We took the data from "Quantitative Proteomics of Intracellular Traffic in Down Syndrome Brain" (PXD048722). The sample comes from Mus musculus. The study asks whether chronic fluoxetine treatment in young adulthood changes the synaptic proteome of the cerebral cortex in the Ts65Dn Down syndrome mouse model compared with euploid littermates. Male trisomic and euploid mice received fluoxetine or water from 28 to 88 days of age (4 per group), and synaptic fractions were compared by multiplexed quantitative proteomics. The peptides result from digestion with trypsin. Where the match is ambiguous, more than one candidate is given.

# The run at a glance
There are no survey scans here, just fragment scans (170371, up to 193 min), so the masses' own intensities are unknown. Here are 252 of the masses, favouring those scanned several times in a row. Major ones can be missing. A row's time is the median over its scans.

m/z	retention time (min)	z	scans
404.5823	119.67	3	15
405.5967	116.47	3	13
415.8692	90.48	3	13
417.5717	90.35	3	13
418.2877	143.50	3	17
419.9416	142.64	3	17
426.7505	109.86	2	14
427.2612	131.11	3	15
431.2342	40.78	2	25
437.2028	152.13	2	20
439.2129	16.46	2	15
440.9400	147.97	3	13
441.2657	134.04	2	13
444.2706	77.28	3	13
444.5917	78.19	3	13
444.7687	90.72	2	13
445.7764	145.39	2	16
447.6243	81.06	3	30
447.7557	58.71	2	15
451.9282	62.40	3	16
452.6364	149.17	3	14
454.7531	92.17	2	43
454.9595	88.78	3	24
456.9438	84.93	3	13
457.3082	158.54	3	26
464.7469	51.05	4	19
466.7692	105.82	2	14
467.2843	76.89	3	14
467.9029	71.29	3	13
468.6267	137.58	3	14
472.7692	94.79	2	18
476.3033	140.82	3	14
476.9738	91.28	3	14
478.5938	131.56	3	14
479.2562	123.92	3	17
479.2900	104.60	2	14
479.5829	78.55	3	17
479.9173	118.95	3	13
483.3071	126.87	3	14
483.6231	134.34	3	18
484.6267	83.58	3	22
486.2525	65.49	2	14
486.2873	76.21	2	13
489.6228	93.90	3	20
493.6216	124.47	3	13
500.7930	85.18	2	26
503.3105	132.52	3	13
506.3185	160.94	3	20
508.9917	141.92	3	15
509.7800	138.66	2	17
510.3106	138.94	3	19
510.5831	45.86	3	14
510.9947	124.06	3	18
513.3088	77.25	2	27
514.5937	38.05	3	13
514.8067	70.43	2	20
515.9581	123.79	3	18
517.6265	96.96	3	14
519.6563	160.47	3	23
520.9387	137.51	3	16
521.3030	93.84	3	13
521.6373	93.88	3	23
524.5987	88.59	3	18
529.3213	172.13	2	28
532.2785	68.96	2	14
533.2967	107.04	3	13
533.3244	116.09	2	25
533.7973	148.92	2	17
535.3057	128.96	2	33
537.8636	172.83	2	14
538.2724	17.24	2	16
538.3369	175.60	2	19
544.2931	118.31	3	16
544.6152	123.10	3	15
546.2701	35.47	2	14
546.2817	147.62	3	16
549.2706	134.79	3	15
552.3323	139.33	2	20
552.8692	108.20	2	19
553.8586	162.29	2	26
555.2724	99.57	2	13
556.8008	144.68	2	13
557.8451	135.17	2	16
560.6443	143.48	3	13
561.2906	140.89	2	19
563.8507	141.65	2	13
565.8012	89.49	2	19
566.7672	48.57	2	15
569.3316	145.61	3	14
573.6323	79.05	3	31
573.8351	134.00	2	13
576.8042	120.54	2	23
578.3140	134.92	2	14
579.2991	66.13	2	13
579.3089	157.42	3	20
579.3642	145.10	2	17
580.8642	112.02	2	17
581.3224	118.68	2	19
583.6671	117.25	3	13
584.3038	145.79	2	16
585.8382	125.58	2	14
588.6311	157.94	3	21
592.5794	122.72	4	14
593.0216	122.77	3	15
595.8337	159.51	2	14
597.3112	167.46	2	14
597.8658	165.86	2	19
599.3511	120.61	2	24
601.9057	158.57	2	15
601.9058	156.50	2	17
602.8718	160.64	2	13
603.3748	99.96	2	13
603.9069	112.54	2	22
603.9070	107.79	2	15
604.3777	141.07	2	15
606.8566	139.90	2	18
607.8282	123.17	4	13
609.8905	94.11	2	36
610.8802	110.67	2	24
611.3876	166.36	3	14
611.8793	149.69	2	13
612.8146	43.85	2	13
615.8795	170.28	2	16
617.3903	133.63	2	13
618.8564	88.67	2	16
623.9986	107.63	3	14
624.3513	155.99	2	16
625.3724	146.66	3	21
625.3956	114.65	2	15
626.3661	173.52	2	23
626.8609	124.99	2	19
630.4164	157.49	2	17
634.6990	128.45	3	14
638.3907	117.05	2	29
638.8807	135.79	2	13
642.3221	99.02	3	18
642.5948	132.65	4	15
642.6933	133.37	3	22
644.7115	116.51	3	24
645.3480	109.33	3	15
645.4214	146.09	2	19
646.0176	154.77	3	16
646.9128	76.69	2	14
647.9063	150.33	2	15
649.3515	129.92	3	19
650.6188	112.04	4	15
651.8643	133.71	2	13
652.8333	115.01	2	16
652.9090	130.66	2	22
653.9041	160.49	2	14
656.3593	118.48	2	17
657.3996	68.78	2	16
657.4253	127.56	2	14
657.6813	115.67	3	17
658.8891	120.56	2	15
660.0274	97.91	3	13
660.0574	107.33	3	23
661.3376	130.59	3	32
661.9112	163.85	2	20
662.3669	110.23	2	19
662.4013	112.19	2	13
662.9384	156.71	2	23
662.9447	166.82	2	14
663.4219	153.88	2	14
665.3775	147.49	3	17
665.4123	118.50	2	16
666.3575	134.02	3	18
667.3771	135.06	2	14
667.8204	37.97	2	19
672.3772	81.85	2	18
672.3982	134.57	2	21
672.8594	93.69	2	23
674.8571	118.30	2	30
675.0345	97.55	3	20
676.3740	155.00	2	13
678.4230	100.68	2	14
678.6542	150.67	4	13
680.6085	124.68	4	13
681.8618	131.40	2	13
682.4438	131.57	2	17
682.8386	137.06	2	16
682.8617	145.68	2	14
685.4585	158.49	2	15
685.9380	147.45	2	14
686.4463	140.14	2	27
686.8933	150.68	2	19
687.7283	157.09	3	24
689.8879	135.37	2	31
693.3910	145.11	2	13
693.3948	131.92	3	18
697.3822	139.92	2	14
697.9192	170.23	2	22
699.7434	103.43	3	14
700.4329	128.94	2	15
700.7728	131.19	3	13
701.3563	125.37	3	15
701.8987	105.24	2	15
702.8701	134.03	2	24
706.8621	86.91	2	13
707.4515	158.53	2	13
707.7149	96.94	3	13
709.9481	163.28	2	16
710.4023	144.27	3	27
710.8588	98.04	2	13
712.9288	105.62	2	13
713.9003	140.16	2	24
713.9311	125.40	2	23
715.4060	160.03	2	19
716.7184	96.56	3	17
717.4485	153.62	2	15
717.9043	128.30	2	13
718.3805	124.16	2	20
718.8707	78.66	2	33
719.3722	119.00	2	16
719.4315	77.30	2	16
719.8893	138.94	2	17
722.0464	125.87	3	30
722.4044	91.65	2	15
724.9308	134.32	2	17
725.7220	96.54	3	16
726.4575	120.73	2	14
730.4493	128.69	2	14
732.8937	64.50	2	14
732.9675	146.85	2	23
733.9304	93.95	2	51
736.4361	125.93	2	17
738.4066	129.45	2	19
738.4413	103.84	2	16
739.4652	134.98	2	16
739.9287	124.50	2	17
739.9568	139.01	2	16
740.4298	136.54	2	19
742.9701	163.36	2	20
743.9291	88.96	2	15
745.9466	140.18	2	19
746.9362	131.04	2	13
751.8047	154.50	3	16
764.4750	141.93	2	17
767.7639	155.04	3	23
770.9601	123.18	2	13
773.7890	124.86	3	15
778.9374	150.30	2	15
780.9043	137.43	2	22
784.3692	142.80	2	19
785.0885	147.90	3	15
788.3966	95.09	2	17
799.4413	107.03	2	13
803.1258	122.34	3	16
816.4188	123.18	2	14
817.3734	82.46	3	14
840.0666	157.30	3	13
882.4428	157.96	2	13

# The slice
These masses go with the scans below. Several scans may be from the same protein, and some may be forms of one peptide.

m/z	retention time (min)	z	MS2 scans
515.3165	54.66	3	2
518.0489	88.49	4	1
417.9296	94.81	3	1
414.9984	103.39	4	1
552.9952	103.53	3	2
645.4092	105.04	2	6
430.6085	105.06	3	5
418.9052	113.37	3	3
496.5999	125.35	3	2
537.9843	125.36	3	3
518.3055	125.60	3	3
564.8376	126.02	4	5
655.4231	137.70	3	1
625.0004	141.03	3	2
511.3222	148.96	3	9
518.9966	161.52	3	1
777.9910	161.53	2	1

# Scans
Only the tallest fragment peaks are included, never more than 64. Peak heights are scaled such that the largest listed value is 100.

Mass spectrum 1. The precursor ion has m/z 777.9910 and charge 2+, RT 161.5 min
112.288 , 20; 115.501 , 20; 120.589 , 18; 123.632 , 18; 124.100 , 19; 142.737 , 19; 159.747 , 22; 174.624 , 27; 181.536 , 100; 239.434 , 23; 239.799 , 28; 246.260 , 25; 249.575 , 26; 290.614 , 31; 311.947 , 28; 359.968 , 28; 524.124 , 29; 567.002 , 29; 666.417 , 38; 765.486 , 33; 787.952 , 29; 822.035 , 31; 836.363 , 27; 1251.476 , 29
Peptide candidates:
1. (tmtpro)-TFLVPEIK(tmtpro) - fairly confident
Source protein: Calmodulin-regulated spectrin-associated protein 3 (Camsap3, Q80VC9)
Peak labels:
b3: 666.417
b4: 765.486

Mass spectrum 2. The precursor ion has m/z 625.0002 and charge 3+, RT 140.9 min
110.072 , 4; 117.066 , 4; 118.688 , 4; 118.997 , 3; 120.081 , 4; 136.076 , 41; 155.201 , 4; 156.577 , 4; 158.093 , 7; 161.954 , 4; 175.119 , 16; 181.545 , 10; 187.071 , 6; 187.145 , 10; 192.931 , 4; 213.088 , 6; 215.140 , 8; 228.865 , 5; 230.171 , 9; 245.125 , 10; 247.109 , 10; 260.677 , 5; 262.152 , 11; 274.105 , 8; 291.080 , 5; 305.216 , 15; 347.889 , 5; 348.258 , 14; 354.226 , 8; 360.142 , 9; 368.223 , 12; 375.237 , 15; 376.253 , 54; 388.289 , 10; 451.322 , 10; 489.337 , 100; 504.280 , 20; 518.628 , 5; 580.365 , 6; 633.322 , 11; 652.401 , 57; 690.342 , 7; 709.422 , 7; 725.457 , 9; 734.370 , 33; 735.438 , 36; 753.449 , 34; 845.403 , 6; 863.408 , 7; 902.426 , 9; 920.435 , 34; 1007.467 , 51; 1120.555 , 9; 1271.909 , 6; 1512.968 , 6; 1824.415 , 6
Peptide candidates:
1. (tmtpro)-ALYTLSGETEELSR - confident
Source protein: Calmodulin-regulated spectrin-associated protein 3 (Camsap3, Q80VC9)
Peak labels:
b2: 489.337
b3: 652.401
b1: 376.253
y9: 1007.467
imm Y: 136.076
b4-H2O: 735.438
b4: 753.449
y8: 920.435
y6: 734.370
y4: 504.280
y1: 175.119
y3: 375.237
cleaved tag: 305.216
a1: 348.258
y5: 633.322
y2: 262.152
TL-CO internal: 187.145
y2-NH3: 245.125
y10: 1120.555
a4: 725.457
ETE internal: 360.142
y8-H2O: 902.426
SGE internal: 274.105
TL internal: 215.140
y7: 863.408
y1-NH3: 158.093
GE internal: 187.071
y7-H2O: 845.403

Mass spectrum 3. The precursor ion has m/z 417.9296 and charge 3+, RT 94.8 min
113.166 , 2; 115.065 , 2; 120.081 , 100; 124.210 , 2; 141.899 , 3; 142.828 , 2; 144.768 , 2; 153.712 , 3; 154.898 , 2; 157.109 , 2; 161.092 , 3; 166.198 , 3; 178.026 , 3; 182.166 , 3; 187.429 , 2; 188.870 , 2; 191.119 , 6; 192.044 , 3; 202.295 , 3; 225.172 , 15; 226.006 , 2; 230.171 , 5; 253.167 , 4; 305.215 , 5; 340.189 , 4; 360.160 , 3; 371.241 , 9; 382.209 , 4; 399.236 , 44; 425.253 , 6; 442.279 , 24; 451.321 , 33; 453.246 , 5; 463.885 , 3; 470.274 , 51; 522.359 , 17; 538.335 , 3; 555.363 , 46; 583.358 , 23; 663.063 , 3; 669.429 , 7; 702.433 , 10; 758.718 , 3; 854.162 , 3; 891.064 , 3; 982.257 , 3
Peptide candidates:
1. RIEAIFAK(tmtpro) - confident
Source protein: Calmodulin-regulated spectrin-associated protein 3 (Camsap3, Q80VC9)
Peak labels:
imm F: 120.081
b4: 470.274
a5: 555.363
b3: 399.236
y1: 451.321
a4: 442.279
b5: 583.358
y2: 522.359
a3: 371.241
y3: 669.429
b3-H2O 2+: 191.119
cleaved tag: 305.215
b4-NH3: 453.246
b3-NH3: 382.209
b2-NH3: 253.167

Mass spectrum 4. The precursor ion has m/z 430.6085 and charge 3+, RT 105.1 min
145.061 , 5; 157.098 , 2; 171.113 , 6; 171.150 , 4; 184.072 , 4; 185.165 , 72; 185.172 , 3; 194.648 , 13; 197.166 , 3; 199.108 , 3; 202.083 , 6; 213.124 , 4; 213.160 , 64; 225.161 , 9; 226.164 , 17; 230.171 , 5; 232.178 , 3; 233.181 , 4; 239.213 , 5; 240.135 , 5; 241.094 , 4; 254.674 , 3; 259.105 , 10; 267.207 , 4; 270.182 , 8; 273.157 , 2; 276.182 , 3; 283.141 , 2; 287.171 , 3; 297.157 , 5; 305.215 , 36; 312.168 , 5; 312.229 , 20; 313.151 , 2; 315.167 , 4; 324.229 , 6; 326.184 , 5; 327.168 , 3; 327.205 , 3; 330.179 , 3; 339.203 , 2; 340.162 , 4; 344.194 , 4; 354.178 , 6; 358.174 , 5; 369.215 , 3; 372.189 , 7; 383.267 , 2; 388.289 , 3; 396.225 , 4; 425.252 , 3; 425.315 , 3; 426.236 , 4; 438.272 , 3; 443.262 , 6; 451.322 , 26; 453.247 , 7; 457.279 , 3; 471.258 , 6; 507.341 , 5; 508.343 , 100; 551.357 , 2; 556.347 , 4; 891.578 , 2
Peptide candidates:
1. LVVLGSGGVGK(tmtpro) - tentative
2. LVVIGSGGVGK(tmtpro) - tentative
The sequence fits with Ile and with Leu.
Source protein: Ras-related protein Rap-1A (Rap1a, P62835) (or a close relative)
Peak labels, taking the likeliest candidate:
y2: 508.343
a2: 185.165
b2: 213.160
cleaved tag: 305.215
y1: 451.322
b3: 312.229
y1 2+: 226.164
GSGG internal: 259.105
VLG internal: 270.182
GSG internal: 202.083
LG internal: 171.113
GS internal: 145.061
LGSG internal: 315.167
GSG-H2O internal: 184.072
b4: 425.315
y2 2+: 254.674
b6-H2O: 551.357
GV internal: 157.098

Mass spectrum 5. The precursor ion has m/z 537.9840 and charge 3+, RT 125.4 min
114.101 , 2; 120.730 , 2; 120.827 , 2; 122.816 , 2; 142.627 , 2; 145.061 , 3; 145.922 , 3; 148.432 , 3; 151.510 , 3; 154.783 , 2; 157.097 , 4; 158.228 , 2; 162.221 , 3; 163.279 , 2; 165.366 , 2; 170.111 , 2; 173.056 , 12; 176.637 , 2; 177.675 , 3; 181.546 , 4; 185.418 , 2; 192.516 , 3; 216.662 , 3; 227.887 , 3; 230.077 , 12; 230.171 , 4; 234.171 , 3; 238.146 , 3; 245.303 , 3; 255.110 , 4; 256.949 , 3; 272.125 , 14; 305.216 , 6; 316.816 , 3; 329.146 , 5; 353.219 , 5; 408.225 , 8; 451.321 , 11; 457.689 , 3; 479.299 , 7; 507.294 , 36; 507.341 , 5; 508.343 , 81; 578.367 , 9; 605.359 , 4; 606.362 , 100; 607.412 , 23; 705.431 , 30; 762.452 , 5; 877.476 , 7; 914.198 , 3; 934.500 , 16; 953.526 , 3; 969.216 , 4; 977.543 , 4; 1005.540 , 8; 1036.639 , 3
Peptide candidates:
1. (tmtpro)-CVVVGDGAVGK(tmtpro) - confident
Source protein: Ras-related C3 botulinum toxin substrate 1 (Rac1, P63001) (or a close relative)
Peak labels:
b3: 606.362
y2: 508.343
b2: 507.294
b4: 705.431
y3: 607.412
b7: 934.500
VGD internal: 272.125
GDG internal: 230.077
GD internal: 173.056
y1: 451.321
a3: 578.367
b1: 408.225
b8: 1005.540
b6: 877.476
a2: 479.299
cleaved tag: 305.216
VGDG internal: 329.146
b5: 762.452
a8: 977.543
VG internal: 157.097
GD-CO internal: 145.061

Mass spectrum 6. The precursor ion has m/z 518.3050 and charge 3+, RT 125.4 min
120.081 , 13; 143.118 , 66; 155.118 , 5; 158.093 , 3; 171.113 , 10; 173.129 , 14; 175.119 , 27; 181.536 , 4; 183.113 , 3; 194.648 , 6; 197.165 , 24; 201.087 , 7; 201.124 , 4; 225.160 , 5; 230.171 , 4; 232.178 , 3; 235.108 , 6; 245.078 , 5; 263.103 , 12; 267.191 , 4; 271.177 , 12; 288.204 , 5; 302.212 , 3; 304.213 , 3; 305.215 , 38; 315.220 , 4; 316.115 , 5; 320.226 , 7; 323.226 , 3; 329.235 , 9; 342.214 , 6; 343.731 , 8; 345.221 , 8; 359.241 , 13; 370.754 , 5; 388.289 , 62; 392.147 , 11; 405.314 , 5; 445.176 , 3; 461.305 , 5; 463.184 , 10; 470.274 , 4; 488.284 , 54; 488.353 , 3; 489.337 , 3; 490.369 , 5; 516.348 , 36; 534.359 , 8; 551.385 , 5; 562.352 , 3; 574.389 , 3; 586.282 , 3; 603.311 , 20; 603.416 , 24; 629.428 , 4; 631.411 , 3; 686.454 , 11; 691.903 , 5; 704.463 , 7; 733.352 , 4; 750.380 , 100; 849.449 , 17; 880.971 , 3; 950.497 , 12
Peptide candidates:
1. GLK(tmtpro)TVFDEAIR - confident
Source protein: Ras-related C3 botulinum toxin substrate 1 (Rac1, P63001) (or a close relative)
Peak labels:
y6: 750.380
a2: 143.118
y4: 488.284
cleaved tag: 305.215
K(tmtpro)T-H2O internal: 516.348
y1: 175.119
b3: 603.416
y5: 603.311
y7: 849.449
TV-CO internal: 173.129
y3: 359.241
imm F: 120.081
y2-NH3: 271.177
y8: 950.497
FD internal: 263.103
b4-H2O: 686.454
FDE internal: 392.147
b2: 171.113
FDEA internal: 463.184
b4-H2O 2+: 343.731
K(tmtpro)T internal: 534.359
EA internal: 201.087
b4: 704.463
y3-NH3: 342.214
FD-CO internal: 235.108
y2: 288.204
DE internal: 245.078
DEA internal: 316.115
y9 2+: 691.903
TV internal: 201.124
y4-H2O: 470.274
y6-NH3: 733.352
b3 2+: 302.212
y1-NH3: 158.093
TV-H2O internal: 183.113
y5-NH3: 586.282

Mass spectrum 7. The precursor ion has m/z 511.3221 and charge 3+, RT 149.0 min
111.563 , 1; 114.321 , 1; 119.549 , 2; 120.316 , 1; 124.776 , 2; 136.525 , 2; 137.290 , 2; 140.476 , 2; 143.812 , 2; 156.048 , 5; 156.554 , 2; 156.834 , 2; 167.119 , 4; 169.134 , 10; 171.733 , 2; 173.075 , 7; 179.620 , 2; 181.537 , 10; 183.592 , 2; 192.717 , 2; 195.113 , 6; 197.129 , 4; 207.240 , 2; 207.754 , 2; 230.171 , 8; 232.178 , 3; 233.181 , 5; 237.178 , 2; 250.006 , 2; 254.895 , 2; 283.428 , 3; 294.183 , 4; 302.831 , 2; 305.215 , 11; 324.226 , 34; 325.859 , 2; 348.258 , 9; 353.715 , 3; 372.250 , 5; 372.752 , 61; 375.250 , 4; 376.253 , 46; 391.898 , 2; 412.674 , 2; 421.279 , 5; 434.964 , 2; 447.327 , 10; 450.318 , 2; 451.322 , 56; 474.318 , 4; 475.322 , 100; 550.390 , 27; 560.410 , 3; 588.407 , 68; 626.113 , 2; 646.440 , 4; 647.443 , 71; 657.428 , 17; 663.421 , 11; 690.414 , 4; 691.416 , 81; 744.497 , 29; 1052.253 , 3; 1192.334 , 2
Peptide candidates:
1. (tmtpro)-AVLCPPPVK(tmtpro) - confident
Source protein: Ras-related C3 botulinum toxin substrate 1 (Rac1, P63001) (or a close relative)
Peak labels:
b2: 475.322
b4: 691.416
y3: 647.443
b3: 588.407
y4 2+: 372.752
y1: 451.322
b1: 376.253
y3 2+: 324.226
y4: 744.497
y2: 550.390
a4: 663.421
cleaved tag: 305.215
PV-CO internal: 169.134
a2: 447.327
a1: 348.258
PP internal: 195.113
y5 2+: 421.279
PV internal: 197.129
PPV internal: 294.183
PP-CO internal: 167.119
a3: 560.410

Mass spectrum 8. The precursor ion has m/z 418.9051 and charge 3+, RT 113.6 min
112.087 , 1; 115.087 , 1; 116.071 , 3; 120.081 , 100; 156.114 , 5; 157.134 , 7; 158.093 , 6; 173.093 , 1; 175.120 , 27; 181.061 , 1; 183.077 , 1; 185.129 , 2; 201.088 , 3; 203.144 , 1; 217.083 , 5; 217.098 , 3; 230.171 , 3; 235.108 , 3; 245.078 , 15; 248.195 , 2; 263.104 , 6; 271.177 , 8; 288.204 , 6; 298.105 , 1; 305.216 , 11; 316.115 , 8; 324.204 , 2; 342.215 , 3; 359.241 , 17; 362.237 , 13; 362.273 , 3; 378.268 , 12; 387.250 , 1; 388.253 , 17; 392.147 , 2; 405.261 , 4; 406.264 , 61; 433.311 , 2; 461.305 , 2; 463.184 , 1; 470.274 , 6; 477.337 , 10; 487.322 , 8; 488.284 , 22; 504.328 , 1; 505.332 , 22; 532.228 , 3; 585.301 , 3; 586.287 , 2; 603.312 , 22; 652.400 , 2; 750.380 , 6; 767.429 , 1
Compared with scan 6, the neutral mass is about 298.20 Da lighter. Recurring here: that scan's y1, y2, y3, y4, y5 and y6. Moved by the same mass: that scan's b4 to 406.264 (b1 here).
Peptide candidates:
1. (tmtpro)-TVFDEAIR - confident
Source protein: Ras-related C3 botulinum toxin substrate 1 (Rac1, P63001) (or a close relative)
Peak labels:
imm F: 120.081
b1: 406.264
y1: 175.120
y4: 488.284
y5: 603.312
b2: 505.332
y3: 359.241
DE internal: 245.078
a1: 378.268
cleaved tag: 305.216
a2: 477.337
DEA internal: 316.115
y2-NH3: 271.177
b2-H2O: 487.322
AI-CO internal: 157.134
y2: 288.204
y1-NH3: 158.093
FD internal: 263.104
y4-H2O: 470.274
y6: 750.380
DE-CO internal: 217.083
y3-NH3: 342.215
EA internal: 201.088
FD-CO internal: 235.108
y5-H2O: 585.301
AI internal: 185.129
FDE internal: 392.147
b3: 652.400
y5-NH3: 586.287
EA-CO internal: 173.093
imm R-NH3: 112.087
FDEA internal: 463.184
b4: 767.429
DEA-H2O internal: 298.105
EA-H2O internal: 183.077

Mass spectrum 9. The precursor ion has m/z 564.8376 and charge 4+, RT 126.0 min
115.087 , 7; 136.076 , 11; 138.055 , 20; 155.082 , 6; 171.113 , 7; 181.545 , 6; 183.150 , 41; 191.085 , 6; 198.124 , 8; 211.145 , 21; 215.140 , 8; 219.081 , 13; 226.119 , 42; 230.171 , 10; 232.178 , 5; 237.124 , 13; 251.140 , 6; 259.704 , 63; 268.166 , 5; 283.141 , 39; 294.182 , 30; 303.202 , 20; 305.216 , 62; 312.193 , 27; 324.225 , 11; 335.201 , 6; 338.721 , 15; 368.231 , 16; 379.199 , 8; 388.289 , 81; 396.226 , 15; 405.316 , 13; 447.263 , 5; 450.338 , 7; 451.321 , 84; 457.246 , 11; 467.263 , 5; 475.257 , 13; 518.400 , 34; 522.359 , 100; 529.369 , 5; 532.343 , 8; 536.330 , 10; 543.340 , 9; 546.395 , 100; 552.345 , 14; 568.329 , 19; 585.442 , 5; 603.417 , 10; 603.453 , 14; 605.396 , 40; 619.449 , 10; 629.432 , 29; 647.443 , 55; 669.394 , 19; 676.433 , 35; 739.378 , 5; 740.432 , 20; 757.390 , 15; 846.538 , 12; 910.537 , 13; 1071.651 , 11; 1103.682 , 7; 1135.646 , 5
Peptide candidates:
1. K(tmtpro)LTPITYPQGLAM(ox)AK(tmtpro) - fairly confident
2. (tmtpro)-KLTPITYPQGLAM(ox)AK(tmtpro) - doubtful
The peaks do not settle the modification site.
Source protein: Ras-related C3 botulinum toxin substrate 1 (Rac1, P63001)
Peak labels, taking the likeliest candidate:
y2: 522.359
b2: 546.395
y1: 451.321
cleaved tag: 305.216
b3: 647.443
PQ internal: 226.119
PI-CO internal: 183.150
y3-CH4SO: 605.396
PQG internal: 283.141
y4-CH4SO: 676.433
a2: 518.400
LTP-H2O internal: 294.182
b3-H2O: 629.432
LTP internal: 312.193
PI internal: 211.145
y3-CH4SO 2+: 303.202
y4: 740.432
y3: 669.394
y8 2+: 568.329
PQGL internal: 396.226
b7-H2O 2+: 552.345
y6: 910.537
a1: 405.316
AM(ox) internal: 219.081
PITY internal: 475.257
y6-CH4SO: 846.538
b3 2+: 324.225
imm Y: 136.076
y8-CH4SO: 1071.651
a3: 619.449
y8-CH4SO 2+: 536.330
PQ-CO internal: 198.124
LT internal: 215.140
GL internal: 171.113
b7-H2O: 1103.682
y3 2+: 335.201
AM(ox)-CO internal: 191.085
y6-NH3 2+: 447.263
PQGLA internal: 467.263
y8: 1135.646
b2-NH3: 529.369

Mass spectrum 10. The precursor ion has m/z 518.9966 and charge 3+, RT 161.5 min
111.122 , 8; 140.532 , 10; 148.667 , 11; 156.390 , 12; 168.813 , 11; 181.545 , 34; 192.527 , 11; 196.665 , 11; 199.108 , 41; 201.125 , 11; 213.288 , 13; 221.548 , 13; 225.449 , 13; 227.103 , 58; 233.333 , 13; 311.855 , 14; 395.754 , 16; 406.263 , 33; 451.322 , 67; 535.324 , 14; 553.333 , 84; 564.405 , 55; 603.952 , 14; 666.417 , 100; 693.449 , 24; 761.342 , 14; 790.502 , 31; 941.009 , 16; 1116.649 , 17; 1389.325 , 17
Peptide candidates:
1. (tmtpro)-TFLVPEIK(tmtpro) - confident
Source protein: Calmodulin-regulated spectrin-associated protein 3 (Camsap3, Q80VC9)
Peak labels:
b3: 666.417
b2: 553.333
y1: 451.322
PE internal: 227.103
y2: 564.405
PE-CO internal: 199.108
b1: 406.263
y4: 790.502
y3: 693.449
y4 2+: 395.754
b2-H2O: 535.324

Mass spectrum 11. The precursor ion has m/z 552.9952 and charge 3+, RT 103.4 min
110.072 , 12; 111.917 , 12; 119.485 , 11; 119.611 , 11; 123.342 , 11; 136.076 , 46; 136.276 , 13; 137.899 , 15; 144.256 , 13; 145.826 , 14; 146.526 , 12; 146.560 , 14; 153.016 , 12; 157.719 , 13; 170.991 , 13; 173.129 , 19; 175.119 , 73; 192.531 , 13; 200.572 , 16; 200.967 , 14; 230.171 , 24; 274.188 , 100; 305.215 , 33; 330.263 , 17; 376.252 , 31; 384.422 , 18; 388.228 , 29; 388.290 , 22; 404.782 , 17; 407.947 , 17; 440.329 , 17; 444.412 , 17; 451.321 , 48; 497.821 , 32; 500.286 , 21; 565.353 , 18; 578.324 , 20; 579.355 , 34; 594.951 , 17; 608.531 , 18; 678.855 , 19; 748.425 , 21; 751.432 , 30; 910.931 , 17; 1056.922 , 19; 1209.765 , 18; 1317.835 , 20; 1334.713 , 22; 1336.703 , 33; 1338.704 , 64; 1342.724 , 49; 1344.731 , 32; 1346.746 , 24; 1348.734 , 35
Peptide candidates:
1. (tmtpro)-AK(tmtpro)WYPEVR - confident
Source protein: Ras-related C3 botulinum toxin substrate 1 (Rac1, P63001) (or a close relative)
Peak labels:
y2: 274.188
y1: 175.119
imm Y: 136.076
b4 2+: 579.355
cleaved tag: 305.215
b3 2+: 497.821
b1: 376.252
y4: 500.286
b2 2+: 404.782

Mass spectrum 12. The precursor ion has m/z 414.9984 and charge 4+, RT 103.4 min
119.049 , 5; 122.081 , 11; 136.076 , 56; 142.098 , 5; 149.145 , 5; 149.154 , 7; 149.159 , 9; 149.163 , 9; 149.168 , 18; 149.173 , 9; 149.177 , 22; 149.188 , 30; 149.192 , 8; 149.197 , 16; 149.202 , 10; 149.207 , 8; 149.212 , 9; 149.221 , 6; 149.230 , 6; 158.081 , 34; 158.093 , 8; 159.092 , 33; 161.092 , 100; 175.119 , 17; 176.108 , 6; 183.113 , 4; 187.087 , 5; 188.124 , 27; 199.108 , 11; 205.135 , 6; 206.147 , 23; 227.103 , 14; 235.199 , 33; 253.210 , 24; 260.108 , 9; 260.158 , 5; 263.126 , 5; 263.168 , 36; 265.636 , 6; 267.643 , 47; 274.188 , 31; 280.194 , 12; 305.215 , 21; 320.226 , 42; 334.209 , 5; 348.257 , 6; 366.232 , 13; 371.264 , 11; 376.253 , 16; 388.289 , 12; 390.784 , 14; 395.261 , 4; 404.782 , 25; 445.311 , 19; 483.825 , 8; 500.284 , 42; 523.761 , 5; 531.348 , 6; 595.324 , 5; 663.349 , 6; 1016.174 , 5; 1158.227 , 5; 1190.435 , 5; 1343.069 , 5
The same neutral mass as scan 11, in a different charge state and at about the same time. Shared peaks include scan 11's b1, b2 2+, y1, y2 and y4.
Peptide candidates:
1. (tmtpro)-AK(tmtpro)WYPEVR - confident
Source protein: Ras-related C3 botulinum toxin substrate 1 (Rac1, P63001) (or a close relative)
Peak labels:
imm Y: 136.076
y4: 500.284
imm W: 159.092
y2: 274.188
b2 2+: 404.782
cleaved tag: 305.215
y1: 175.119
b1: 376.253
y1-NH3: 158.093
y5: 663.349
a1: 348.257

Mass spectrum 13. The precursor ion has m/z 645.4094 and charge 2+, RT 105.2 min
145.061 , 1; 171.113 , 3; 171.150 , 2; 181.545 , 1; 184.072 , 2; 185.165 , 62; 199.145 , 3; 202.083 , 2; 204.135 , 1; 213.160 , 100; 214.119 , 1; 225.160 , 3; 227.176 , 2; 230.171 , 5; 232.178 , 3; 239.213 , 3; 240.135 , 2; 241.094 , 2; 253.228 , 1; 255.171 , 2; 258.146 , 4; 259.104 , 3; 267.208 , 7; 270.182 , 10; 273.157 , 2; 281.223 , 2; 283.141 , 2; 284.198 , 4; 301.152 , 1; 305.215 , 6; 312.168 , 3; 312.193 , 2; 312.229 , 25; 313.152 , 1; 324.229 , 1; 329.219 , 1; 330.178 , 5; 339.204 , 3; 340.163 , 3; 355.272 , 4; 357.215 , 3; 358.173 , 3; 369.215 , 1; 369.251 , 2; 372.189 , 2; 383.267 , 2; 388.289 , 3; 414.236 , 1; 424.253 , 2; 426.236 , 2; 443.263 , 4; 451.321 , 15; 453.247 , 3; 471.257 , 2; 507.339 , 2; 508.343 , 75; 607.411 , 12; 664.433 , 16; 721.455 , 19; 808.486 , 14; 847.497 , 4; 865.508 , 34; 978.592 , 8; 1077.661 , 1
Peptide candidates:
1. LVVLGSGGVGK(tmtpro) - tentative
2. LVVIGSGGVGK(tmtpro) - tentative
The sequence fits with Ile and with Leu.
Source protein: Ras-related protein Rap-1A (Rap1a, P62835) (or a close relative)
Peak labels, taking the likeliest candidate:
b2: 213.160
y2: 508.343
a2: 185.165
y7: 865.508
b3: 312.229
y5: 721.455
y4: 664.433
y1: 451.321
y6: 808.486
y3: 607.411
VLG internal: 270.182
y8: 978.592
cleaved tag: 305.215
y7-H2O: 847.497
LGS internal: 258.146
VLGS internal: 357.215
GSGG internal: 259.104
LG internal: 171.113
VV internal: 199.145
VV-CO internal: 171.150
LGS-H2O internal: 240.135
VVLG internal: 369.251
y7-H2O 2+: 424.253
GSG-H2O internal: 184.072
GSG internal: 202.083
y9: 1077.661
SGGV internal: 301.152
GS internal: 145.061
GGV internal: 214.119

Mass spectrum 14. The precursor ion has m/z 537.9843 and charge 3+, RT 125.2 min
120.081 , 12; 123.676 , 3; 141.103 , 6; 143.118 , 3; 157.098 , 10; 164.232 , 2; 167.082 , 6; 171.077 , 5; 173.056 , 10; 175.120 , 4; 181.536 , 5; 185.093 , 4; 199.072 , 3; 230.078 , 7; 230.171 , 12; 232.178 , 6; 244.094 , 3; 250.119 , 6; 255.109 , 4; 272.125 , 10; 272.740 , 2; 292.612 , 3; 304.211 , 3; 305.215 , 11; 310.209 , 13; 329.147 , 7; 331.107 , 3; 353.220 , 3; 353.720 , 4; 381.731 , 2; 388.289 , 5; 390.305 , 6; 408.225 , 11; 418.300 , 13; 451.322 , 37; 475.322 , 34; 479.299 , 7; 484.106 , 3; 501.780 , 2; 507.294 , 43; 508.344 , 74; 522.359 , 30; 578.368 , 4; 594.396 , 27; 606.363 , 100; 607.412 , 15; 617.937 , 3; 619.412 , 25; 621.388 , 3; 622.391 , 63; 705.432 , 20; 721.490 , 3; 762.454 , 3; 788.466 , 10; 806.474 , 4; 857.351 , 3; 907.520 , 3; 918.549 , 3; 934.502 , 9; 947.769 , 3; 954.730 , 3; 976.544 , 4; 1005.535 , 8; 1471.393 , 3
The same precursor as scan 5 and at about the same time. Recurring here: scan 5's b3, b4, b5, b7, b8, y1, y2 and y3.
Peptide candidates:
1. (tmtpro)-CVVVGDGAVGK(tmtpro) - confident
Source protein: Ras-related C3 botulinum toxin substrate 1 (Rac1, P63001) (or a close relative)
Peak labels:
b3: 606.363
y2: 508.344
b2: 507.294
y1: 451.322
b4: 705.432
y3: 607.412
b1: 408.225
cleaved tag: 305.215
VGD internal: 272.125
GD internal: 173.056
VG internal: 157.098
b7: 934.502
b8: 1005.535
GDG internal: 230.078
VGDG internal: 329.147
a2: 479.299
a3: 578.368
precursor 2+: 806.474
b5: 762.454
y3 2+: 304.211
DGA internal: 244.094
y7: 907.520

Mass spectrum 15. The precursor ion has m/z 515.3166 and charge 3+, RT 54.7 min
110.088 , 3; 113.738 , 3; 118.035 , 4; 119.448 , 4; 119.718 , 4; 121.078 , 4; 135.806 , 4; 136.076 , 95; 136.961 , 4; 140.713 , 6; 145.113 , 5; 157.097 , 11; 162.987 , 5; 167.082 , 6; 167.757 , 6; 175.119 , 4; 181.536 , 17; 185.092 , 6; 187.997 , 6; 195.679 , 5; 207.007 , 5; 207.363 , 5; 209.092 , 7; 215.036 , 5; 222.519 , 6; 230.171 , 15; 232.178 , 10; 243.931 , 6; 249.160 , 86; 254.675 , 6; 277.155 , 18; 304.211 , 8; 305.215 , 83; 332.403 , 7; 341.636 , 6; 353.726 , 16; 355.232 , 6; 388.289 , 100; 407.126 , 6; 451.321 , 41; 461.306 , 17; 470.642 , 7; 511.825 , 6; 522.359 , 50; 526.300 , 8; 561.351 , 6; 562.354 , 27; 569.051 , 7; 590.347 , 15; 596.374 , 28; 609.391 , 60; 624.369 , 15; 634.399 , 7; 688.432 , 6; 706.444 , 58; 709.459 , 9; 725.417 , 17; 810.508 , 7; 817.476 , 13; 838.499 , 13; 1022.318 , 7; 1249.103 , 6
Peptide candidates:
1. LYK(tmtpro)EPSAK(tmtpro) - confident
Source protein: Calmodulin-regulated spectrin-associated protein 3 (Camsap3, Q80VC9) (or a close relative)
Peak labels:
imm Y: 136.076
a2: 249.160
cleaved tag: 305.215
y3: 609.391
y4: 706.444
y2: 522.359
y1: 451.321
YK(tmtpro) internal: 596.374
K(tmtpro)E internal: 562.354
b2: 277.155
YK(tmtpro)E internal: 725.417
y4 2+: 353.726
y5-H2O: 817.476
b4: 838.499
PS-CO internal: 157.097
b3: 709.459
a4: 810.508
y6 2+: 634.399
y4-H2O: 688.432
PS-H2O internal: 167.082
PS internal: 185.092
b3 2+: 355.232

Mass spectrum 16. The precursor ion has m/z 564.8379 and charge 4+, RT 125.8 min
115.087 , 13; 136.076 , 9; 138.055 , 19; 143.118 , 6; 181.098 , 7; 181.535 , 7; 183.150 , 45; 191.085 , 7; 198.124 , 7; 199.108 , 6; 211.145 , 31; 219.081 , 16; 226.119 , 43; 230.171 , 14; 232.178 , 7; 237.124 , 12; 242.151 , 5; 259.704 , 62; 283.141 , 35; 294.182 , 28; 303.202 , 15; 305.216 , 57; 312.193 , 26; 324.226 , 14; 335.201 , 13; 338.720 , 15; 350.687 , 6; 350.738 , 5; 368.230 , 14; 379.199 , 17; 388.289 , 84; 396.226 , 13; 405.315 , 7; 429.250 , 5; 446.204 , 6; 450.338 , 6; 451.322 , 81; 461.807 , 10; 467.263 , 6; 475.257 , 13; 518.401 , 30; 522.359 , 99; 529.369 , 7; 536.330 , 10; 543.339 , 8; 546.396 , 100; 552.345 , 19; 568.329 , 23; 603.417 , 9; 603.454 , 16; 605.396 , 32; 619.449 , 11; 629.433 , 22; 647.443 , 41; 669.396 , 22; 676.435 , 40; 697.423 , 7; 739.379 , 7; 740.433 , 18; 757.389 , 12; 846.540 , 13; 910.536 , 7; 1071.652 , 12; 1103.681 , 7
Same precursor as scan 9 and at about the same time. Shared peaks include scan 9's b3 2+, y1, y2, y3, y3 2+, y4, y6 and y8 2+.
Peptide candidates:
1. K(tmtpro)LTPITYPQGLAM(ox)AK(tmtpro) - fairly confident
Source protein: Ras-related C3 botulinum toxin substrate 1 (Rac1, P63001)
Peak labels:
b2: 546.396
y2: 522.359
y1: 451.322
cleaved tag: 305.216
b3: 647.443
y4-CH4SO: 676.435
PQG internal: 283.141
y3-CH4SO: 605.396
a2: 518.401
LTP-H2O internal: 294.182
LTP internal: 312.193
y8 2+: 568.329
b3-H2O: 629.433
y3: 669.396
b7-H2O 2+: 552.345
y4: 740.433
y3-CH4SO 2+: 303.202
b3 2+: 324.226
y3 2+: 335.201
PITY internal: 475.257
y6-CH4SO: 846.540
PQGL internal: 396.226
y8-CH4SO: 1071.652
a3: 619.449
y8-CH4SO 2+: 536.330
imm Y: 136.076
a1: 405.315
y6: 910.536
b2-NH3: 529.369
b7-H2O: 1103.681
YPQG internal: 446.204
PQGLA internal: 467.263
GLA internal: 242.151

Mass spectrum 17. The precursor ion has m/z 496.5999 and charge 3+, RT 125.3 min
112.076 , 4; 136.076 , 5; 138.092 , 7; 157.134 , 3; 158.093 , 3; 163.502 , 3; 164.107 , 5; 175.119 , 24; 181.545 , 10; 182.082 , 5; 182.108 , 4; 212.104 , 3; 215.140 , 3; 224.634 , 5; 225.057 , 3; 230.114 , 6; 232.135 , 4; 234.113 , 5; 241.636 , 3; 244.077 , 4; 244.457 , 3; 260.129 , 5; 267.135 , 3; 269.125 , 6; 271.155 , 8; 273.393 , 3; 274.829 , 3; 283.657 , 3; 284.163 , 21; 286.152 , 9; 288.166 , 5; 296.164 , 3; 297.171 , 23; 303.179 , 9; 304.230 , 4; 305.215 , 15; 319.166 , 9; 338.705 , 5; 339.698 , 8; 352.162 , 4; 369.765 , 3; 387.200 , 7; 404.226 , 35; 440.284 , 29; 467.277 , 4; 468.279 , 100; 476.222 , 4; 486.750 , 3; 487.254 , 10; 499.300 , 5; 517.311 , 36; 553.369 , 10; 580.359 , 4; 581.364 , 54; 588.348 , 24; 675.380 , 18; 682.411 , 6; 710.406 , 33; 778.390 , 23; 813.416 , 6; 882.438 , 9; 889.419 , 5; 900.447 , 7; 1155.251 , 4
Peptide candidates:
1. (tmtpro)-YLECSALTQR - confident
Source protein: Ras-related C3 botulinum toxin substrate 1 (Rac1, P63001) (or a close relative)
Peak labels:
b1: 468.279
b2: 581.364
y4: 517.311
y3: 404.226
b3: 710.406
a1: 440.284
y5: 588.348
y1: 175.119
y7: 778.390
y6: 675.380
cleaved tag: 305.215
a2: 553.369
b5-H2O: 882.438
y2: 303.179
y2-NH3: 286.152
b5: 900.447
y3-NH3: 387.200
b4: 813.416
TQ internal: 230.114
a3: 682.411
imm Y: 136.076
y4-H2O: 499.300
y8-H2O: 889.419
LT internal: 215.140
y1-NH3: 158.093
TQ-H2O internal: 212.104

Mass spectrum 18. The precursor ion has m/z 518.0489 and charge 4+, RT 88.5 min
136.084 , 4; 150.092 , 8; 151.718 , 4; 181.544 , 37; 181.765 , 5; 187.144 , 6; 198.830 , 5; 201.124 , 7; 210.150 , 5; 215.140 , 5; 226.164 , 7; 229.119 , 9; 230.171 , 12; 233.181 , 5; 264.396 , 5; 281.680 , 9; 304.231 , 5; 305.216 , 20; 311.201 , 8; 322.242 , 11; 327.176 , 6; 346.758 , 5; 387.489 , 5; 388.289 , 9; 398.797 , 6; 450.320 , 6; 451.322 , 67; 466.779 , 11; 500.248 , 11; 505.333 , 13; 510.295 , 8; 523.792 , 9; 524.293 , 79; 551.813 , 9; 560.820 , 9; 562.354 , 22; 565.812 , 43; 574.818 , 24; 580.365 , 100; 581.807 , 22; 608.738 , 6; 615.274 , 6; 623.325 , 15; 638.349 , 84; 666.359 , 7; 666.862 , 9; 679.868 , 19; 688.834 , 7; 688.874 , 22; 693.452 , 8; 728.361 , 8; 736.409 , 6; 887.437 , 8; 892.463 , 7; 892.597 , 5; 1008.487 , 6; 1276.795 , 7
Peptide candidates:
1. LDLRDDK(tmtpro)DTIEK(tmtpro) - confident
Source protein: Ras-related C3 botulinum toxin substrate 1 (Rac1, P63001) (or a close relative)
Peak labels:
y2: 580.365
b8 2+: 638.349
y1: 451.322
y2-H2O: 562.354
b9 2+: 688.874
cleaved tag: 305.216
b9-H2O 2+: 679.868
DLRD internal: 500.248
y2-H2O 2+: 281.680
b2: 229.119
y3: 693.452
b6: 728.361
a2: 201.124
y1 2+: 226.164
TI-CO internal: 187.144
b10-H2O 2+: 736.409
TI internal: 215.140

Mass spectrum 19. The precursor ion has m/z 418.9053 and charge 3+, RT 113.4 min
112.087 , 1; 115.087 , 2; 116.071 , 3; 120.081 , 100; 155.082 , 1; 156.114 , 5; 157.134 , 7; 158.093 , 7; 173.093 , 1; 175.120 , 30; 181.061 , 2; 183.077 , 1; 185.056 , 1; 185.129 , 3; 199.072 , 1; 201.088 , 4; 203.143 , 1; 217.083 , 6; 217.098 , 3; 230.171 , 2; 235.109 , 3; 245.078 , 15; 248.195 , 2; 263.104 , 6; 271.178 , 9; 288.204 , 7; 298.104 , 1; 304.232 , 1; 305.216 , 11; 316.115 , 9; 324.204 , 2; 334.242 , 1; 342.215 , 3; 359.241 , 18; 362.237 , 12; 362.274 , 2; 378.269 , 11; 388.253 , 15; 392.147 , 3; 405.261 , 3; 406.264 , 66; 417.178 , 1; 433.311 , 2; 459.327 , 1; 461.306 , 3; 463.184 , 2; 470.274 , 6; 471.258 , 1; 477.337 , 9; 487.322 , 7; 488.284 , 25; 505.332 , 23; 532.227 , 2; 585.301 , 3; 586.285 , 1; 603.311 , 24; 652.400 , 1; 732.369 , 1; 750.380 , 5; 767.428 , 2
The same precursor as scan 8 and at about the same time. Shared peaks include that scan's b3, b4, y1, y2, y3, y4, y5 and y6.
Peptide candidates:
1. (tmtpro)-TVFDEAIR - confident
Source protein: Ras-related C3 botulinum toxin substrate 1 (Rac1, P63001) (or a close relative)
Peak labels:
imm F: 120.081
b1: 406.264
y1: 175.120
y4: 488.284
y5: 603.311
b2: 505.332
y3: 359.241
DE internal: 245.078
a1: 378.269
cleaved tag: 305.216
y2-NH3: 271.178
DEA internal: 316.115
a2: 477.337
y2: 288.204
AI-CO internal: 157.134
b2-H2O: 487.322
y1-NH3: 158.093
DE-CO internal: 217.083
y4-H2O: 470.274
FD internal: 263.104
y6: 750.380
EA internal: 201.088
FD-CO internal: 235.109
y3-NH3: 342.215
FDE internal: 392.147
y5-H2O: 585.301
AI internal: 185.129
b4: 767.428
FDEA internal: 463.184
y6-H2O: 732.369
y5-NH3: 586.285
b3: 652.400
imm R-NH3: 112.087
EA-CO internal: 173.093
EA-H2O internal: 183.077
y4-NH3: 471.258
DEA-H2O internal: 298.104

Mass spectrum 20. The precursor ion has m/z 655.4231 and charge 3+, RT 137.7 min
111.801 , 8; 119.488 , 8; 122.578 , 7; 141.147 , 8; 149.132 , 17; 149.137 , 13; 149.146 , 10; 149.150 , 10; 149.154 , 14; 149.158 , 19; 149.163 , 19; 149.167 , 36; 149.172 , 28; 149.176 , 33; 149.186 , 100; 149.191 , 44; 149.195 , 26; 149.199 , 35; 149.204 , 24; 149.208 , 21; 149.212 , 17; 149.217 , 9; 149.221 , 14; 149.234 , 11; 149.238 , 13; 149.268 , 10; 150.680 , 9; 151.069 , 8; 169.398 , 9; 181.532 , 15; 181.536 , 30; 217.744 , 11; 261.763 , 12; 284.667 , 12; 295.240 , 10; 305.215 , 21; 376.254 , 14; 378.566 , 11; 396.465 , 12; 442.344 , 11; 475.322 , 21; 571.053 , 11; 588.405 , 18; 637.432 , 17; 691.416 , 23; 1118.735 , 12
Relative to scan 7, the neutral mass is about 432.30 Da heavier. Recurring here: scan 7's b1, b2, b3 and b4. Shifted by that mass, divided by the ion's charge: scan 7's y5 2+ to 637.432 (y6 2+ here).
Peptide candidates:
1. (tmtpro)-AVLCPPPVK(tmtpro)K(tmtpro) - fairly confident
Source protein: Ras-related C3 botulinum toxin substrate 1 (Rac1, P63001) (or a close relative)
Peak labels:
b4: 691.416
b2: 475.322
cleaved tag: 305.215
b3: 588.405
y6 2+: 637.432
b1: 376.254

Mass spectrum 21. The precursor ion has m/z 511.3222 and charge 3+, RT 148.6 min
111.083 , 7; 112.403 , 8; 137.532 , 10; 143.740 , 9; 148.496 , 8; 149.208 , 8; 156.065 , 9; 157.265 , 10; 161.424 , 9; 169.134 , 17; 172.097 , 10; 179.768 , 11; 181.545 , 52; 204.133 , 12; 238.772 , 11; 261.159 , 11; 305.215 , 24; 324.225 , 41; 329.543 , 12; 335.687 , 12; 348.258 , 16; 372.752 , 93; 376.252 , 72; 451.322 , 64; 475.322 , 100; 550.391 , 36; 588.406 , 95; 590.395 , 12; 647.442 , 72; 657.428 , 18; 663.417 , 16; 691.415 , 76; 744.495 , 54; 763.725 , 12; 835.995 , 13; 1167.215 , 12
Same precursor as scan 7 and at about the same time. Shared peaks include scan 7's b3, b4, y1, y2, y3, y3 2+, y4 and y4 2+.
Peptide candidates:
1. (tmtpro)-AVLCPPPVK(tmtpro) - confident
Source protein: Ras-related C3 botulinum toxin substrate 1 (Rac1, P63001) (or a close relative)
Peak labels:
b2: 475.322
b3: 588.406
y4 2+: 372.752
b4: 691.415
y3: 647.442
b1: 376.252
y1: 451.322
y4: 744.495
y3 2+: 324.225
y2: 550.391
cleaved tag: 305.215
a1: 348.258
a4: 663.417

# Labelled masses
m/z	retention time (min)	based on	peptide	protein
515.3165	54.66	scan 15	LYK(tmtpro)EPSAK(tmtpro)	Camsap3 (or a close relative)
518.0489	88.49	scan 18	LDLRDDK(tmtpro)DTIEK(tmtpro)	Rac1 (or a close relative)
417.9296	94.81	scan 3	RIEAIFAK(tmtpro)	Camsap3
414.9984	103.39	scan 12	(tmtpro)-AK(tmtpro)WYPEVR	Rac1 (or a close relative)
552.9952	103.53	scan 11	(tmtpro)-AK(tmtpro)WYPEVR	Rac1 (or a close relative)
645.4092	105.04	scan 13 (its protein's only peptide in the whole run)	LVVLGSGGVGK(tmtpro) (I or L uncertain)	Rap1a (or a close relative) (rests on one peptide)
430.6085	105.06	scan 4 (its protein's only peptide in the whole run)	LVVLGSGGVGK(tmtpro) (I or L uncertain)	Rap1a (or a close relative) (rests on one peptide)
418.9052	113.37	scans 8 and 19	(tmtpro)-TVFDEAIR	Rac1 (or a close relative)
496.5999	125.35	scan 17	(tmtpro)-YLECSALTQR	Rac1 (or a close relative)
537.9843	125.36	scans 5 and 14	(tmtpro)-CVVVGDGAVGK(tmtpro)	Rac1 (or a close relative)
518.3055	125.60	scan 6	GLK(tmtpro)TVFDEAIR	Rac1 (or a close relative)
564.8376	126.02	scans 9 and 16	K(tmtpro)LTPITYPQGLAM(ox)AK(tmtpro)	Rac1
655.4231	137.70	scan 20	(tmtpro)-AVLCPPPVK(tmtpro)K(tmtpro)	Rac1 (or a close relative)
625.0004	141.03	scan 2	(tmtpro)-ALYTLSGETEELSR	Camsap3
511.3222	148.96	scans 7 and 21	(tmtpro)-AVLCPPPVK(tmtpro)	Rac1 (or a close relative)
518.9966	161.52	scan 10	(tmtpro)-TFLVPEIK(tmtpro)	Camsap3
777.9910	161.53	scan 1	(tmtpro)-TFLVPEIK(tmtpro)	Camsap3

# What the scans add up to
- Scans 1, 2, 3, 10 and 15: 4 peptides of Calmodulin-regulated spectrin-associated protein 3 (Camsap3, Q80VC9). These scans cover residues 15-22, 621-628, 1115-1122 and 1174-1187 of its 1252 residues. 1 of the peptides could also come from a close relative.
- Scans 5, 6, 7, 8, 9, 11, 12, 14, 16, 17, 18, 19, 20 and 21: 9 peptides of Ras-related C3 botulinum toxin substrate 1 (Rac1, P63001). These scans cover residues 6-16, 95-102, 117-128, 133-147 and 154-184 of its 192 residues. 8 of the peptides could also come from a close relative.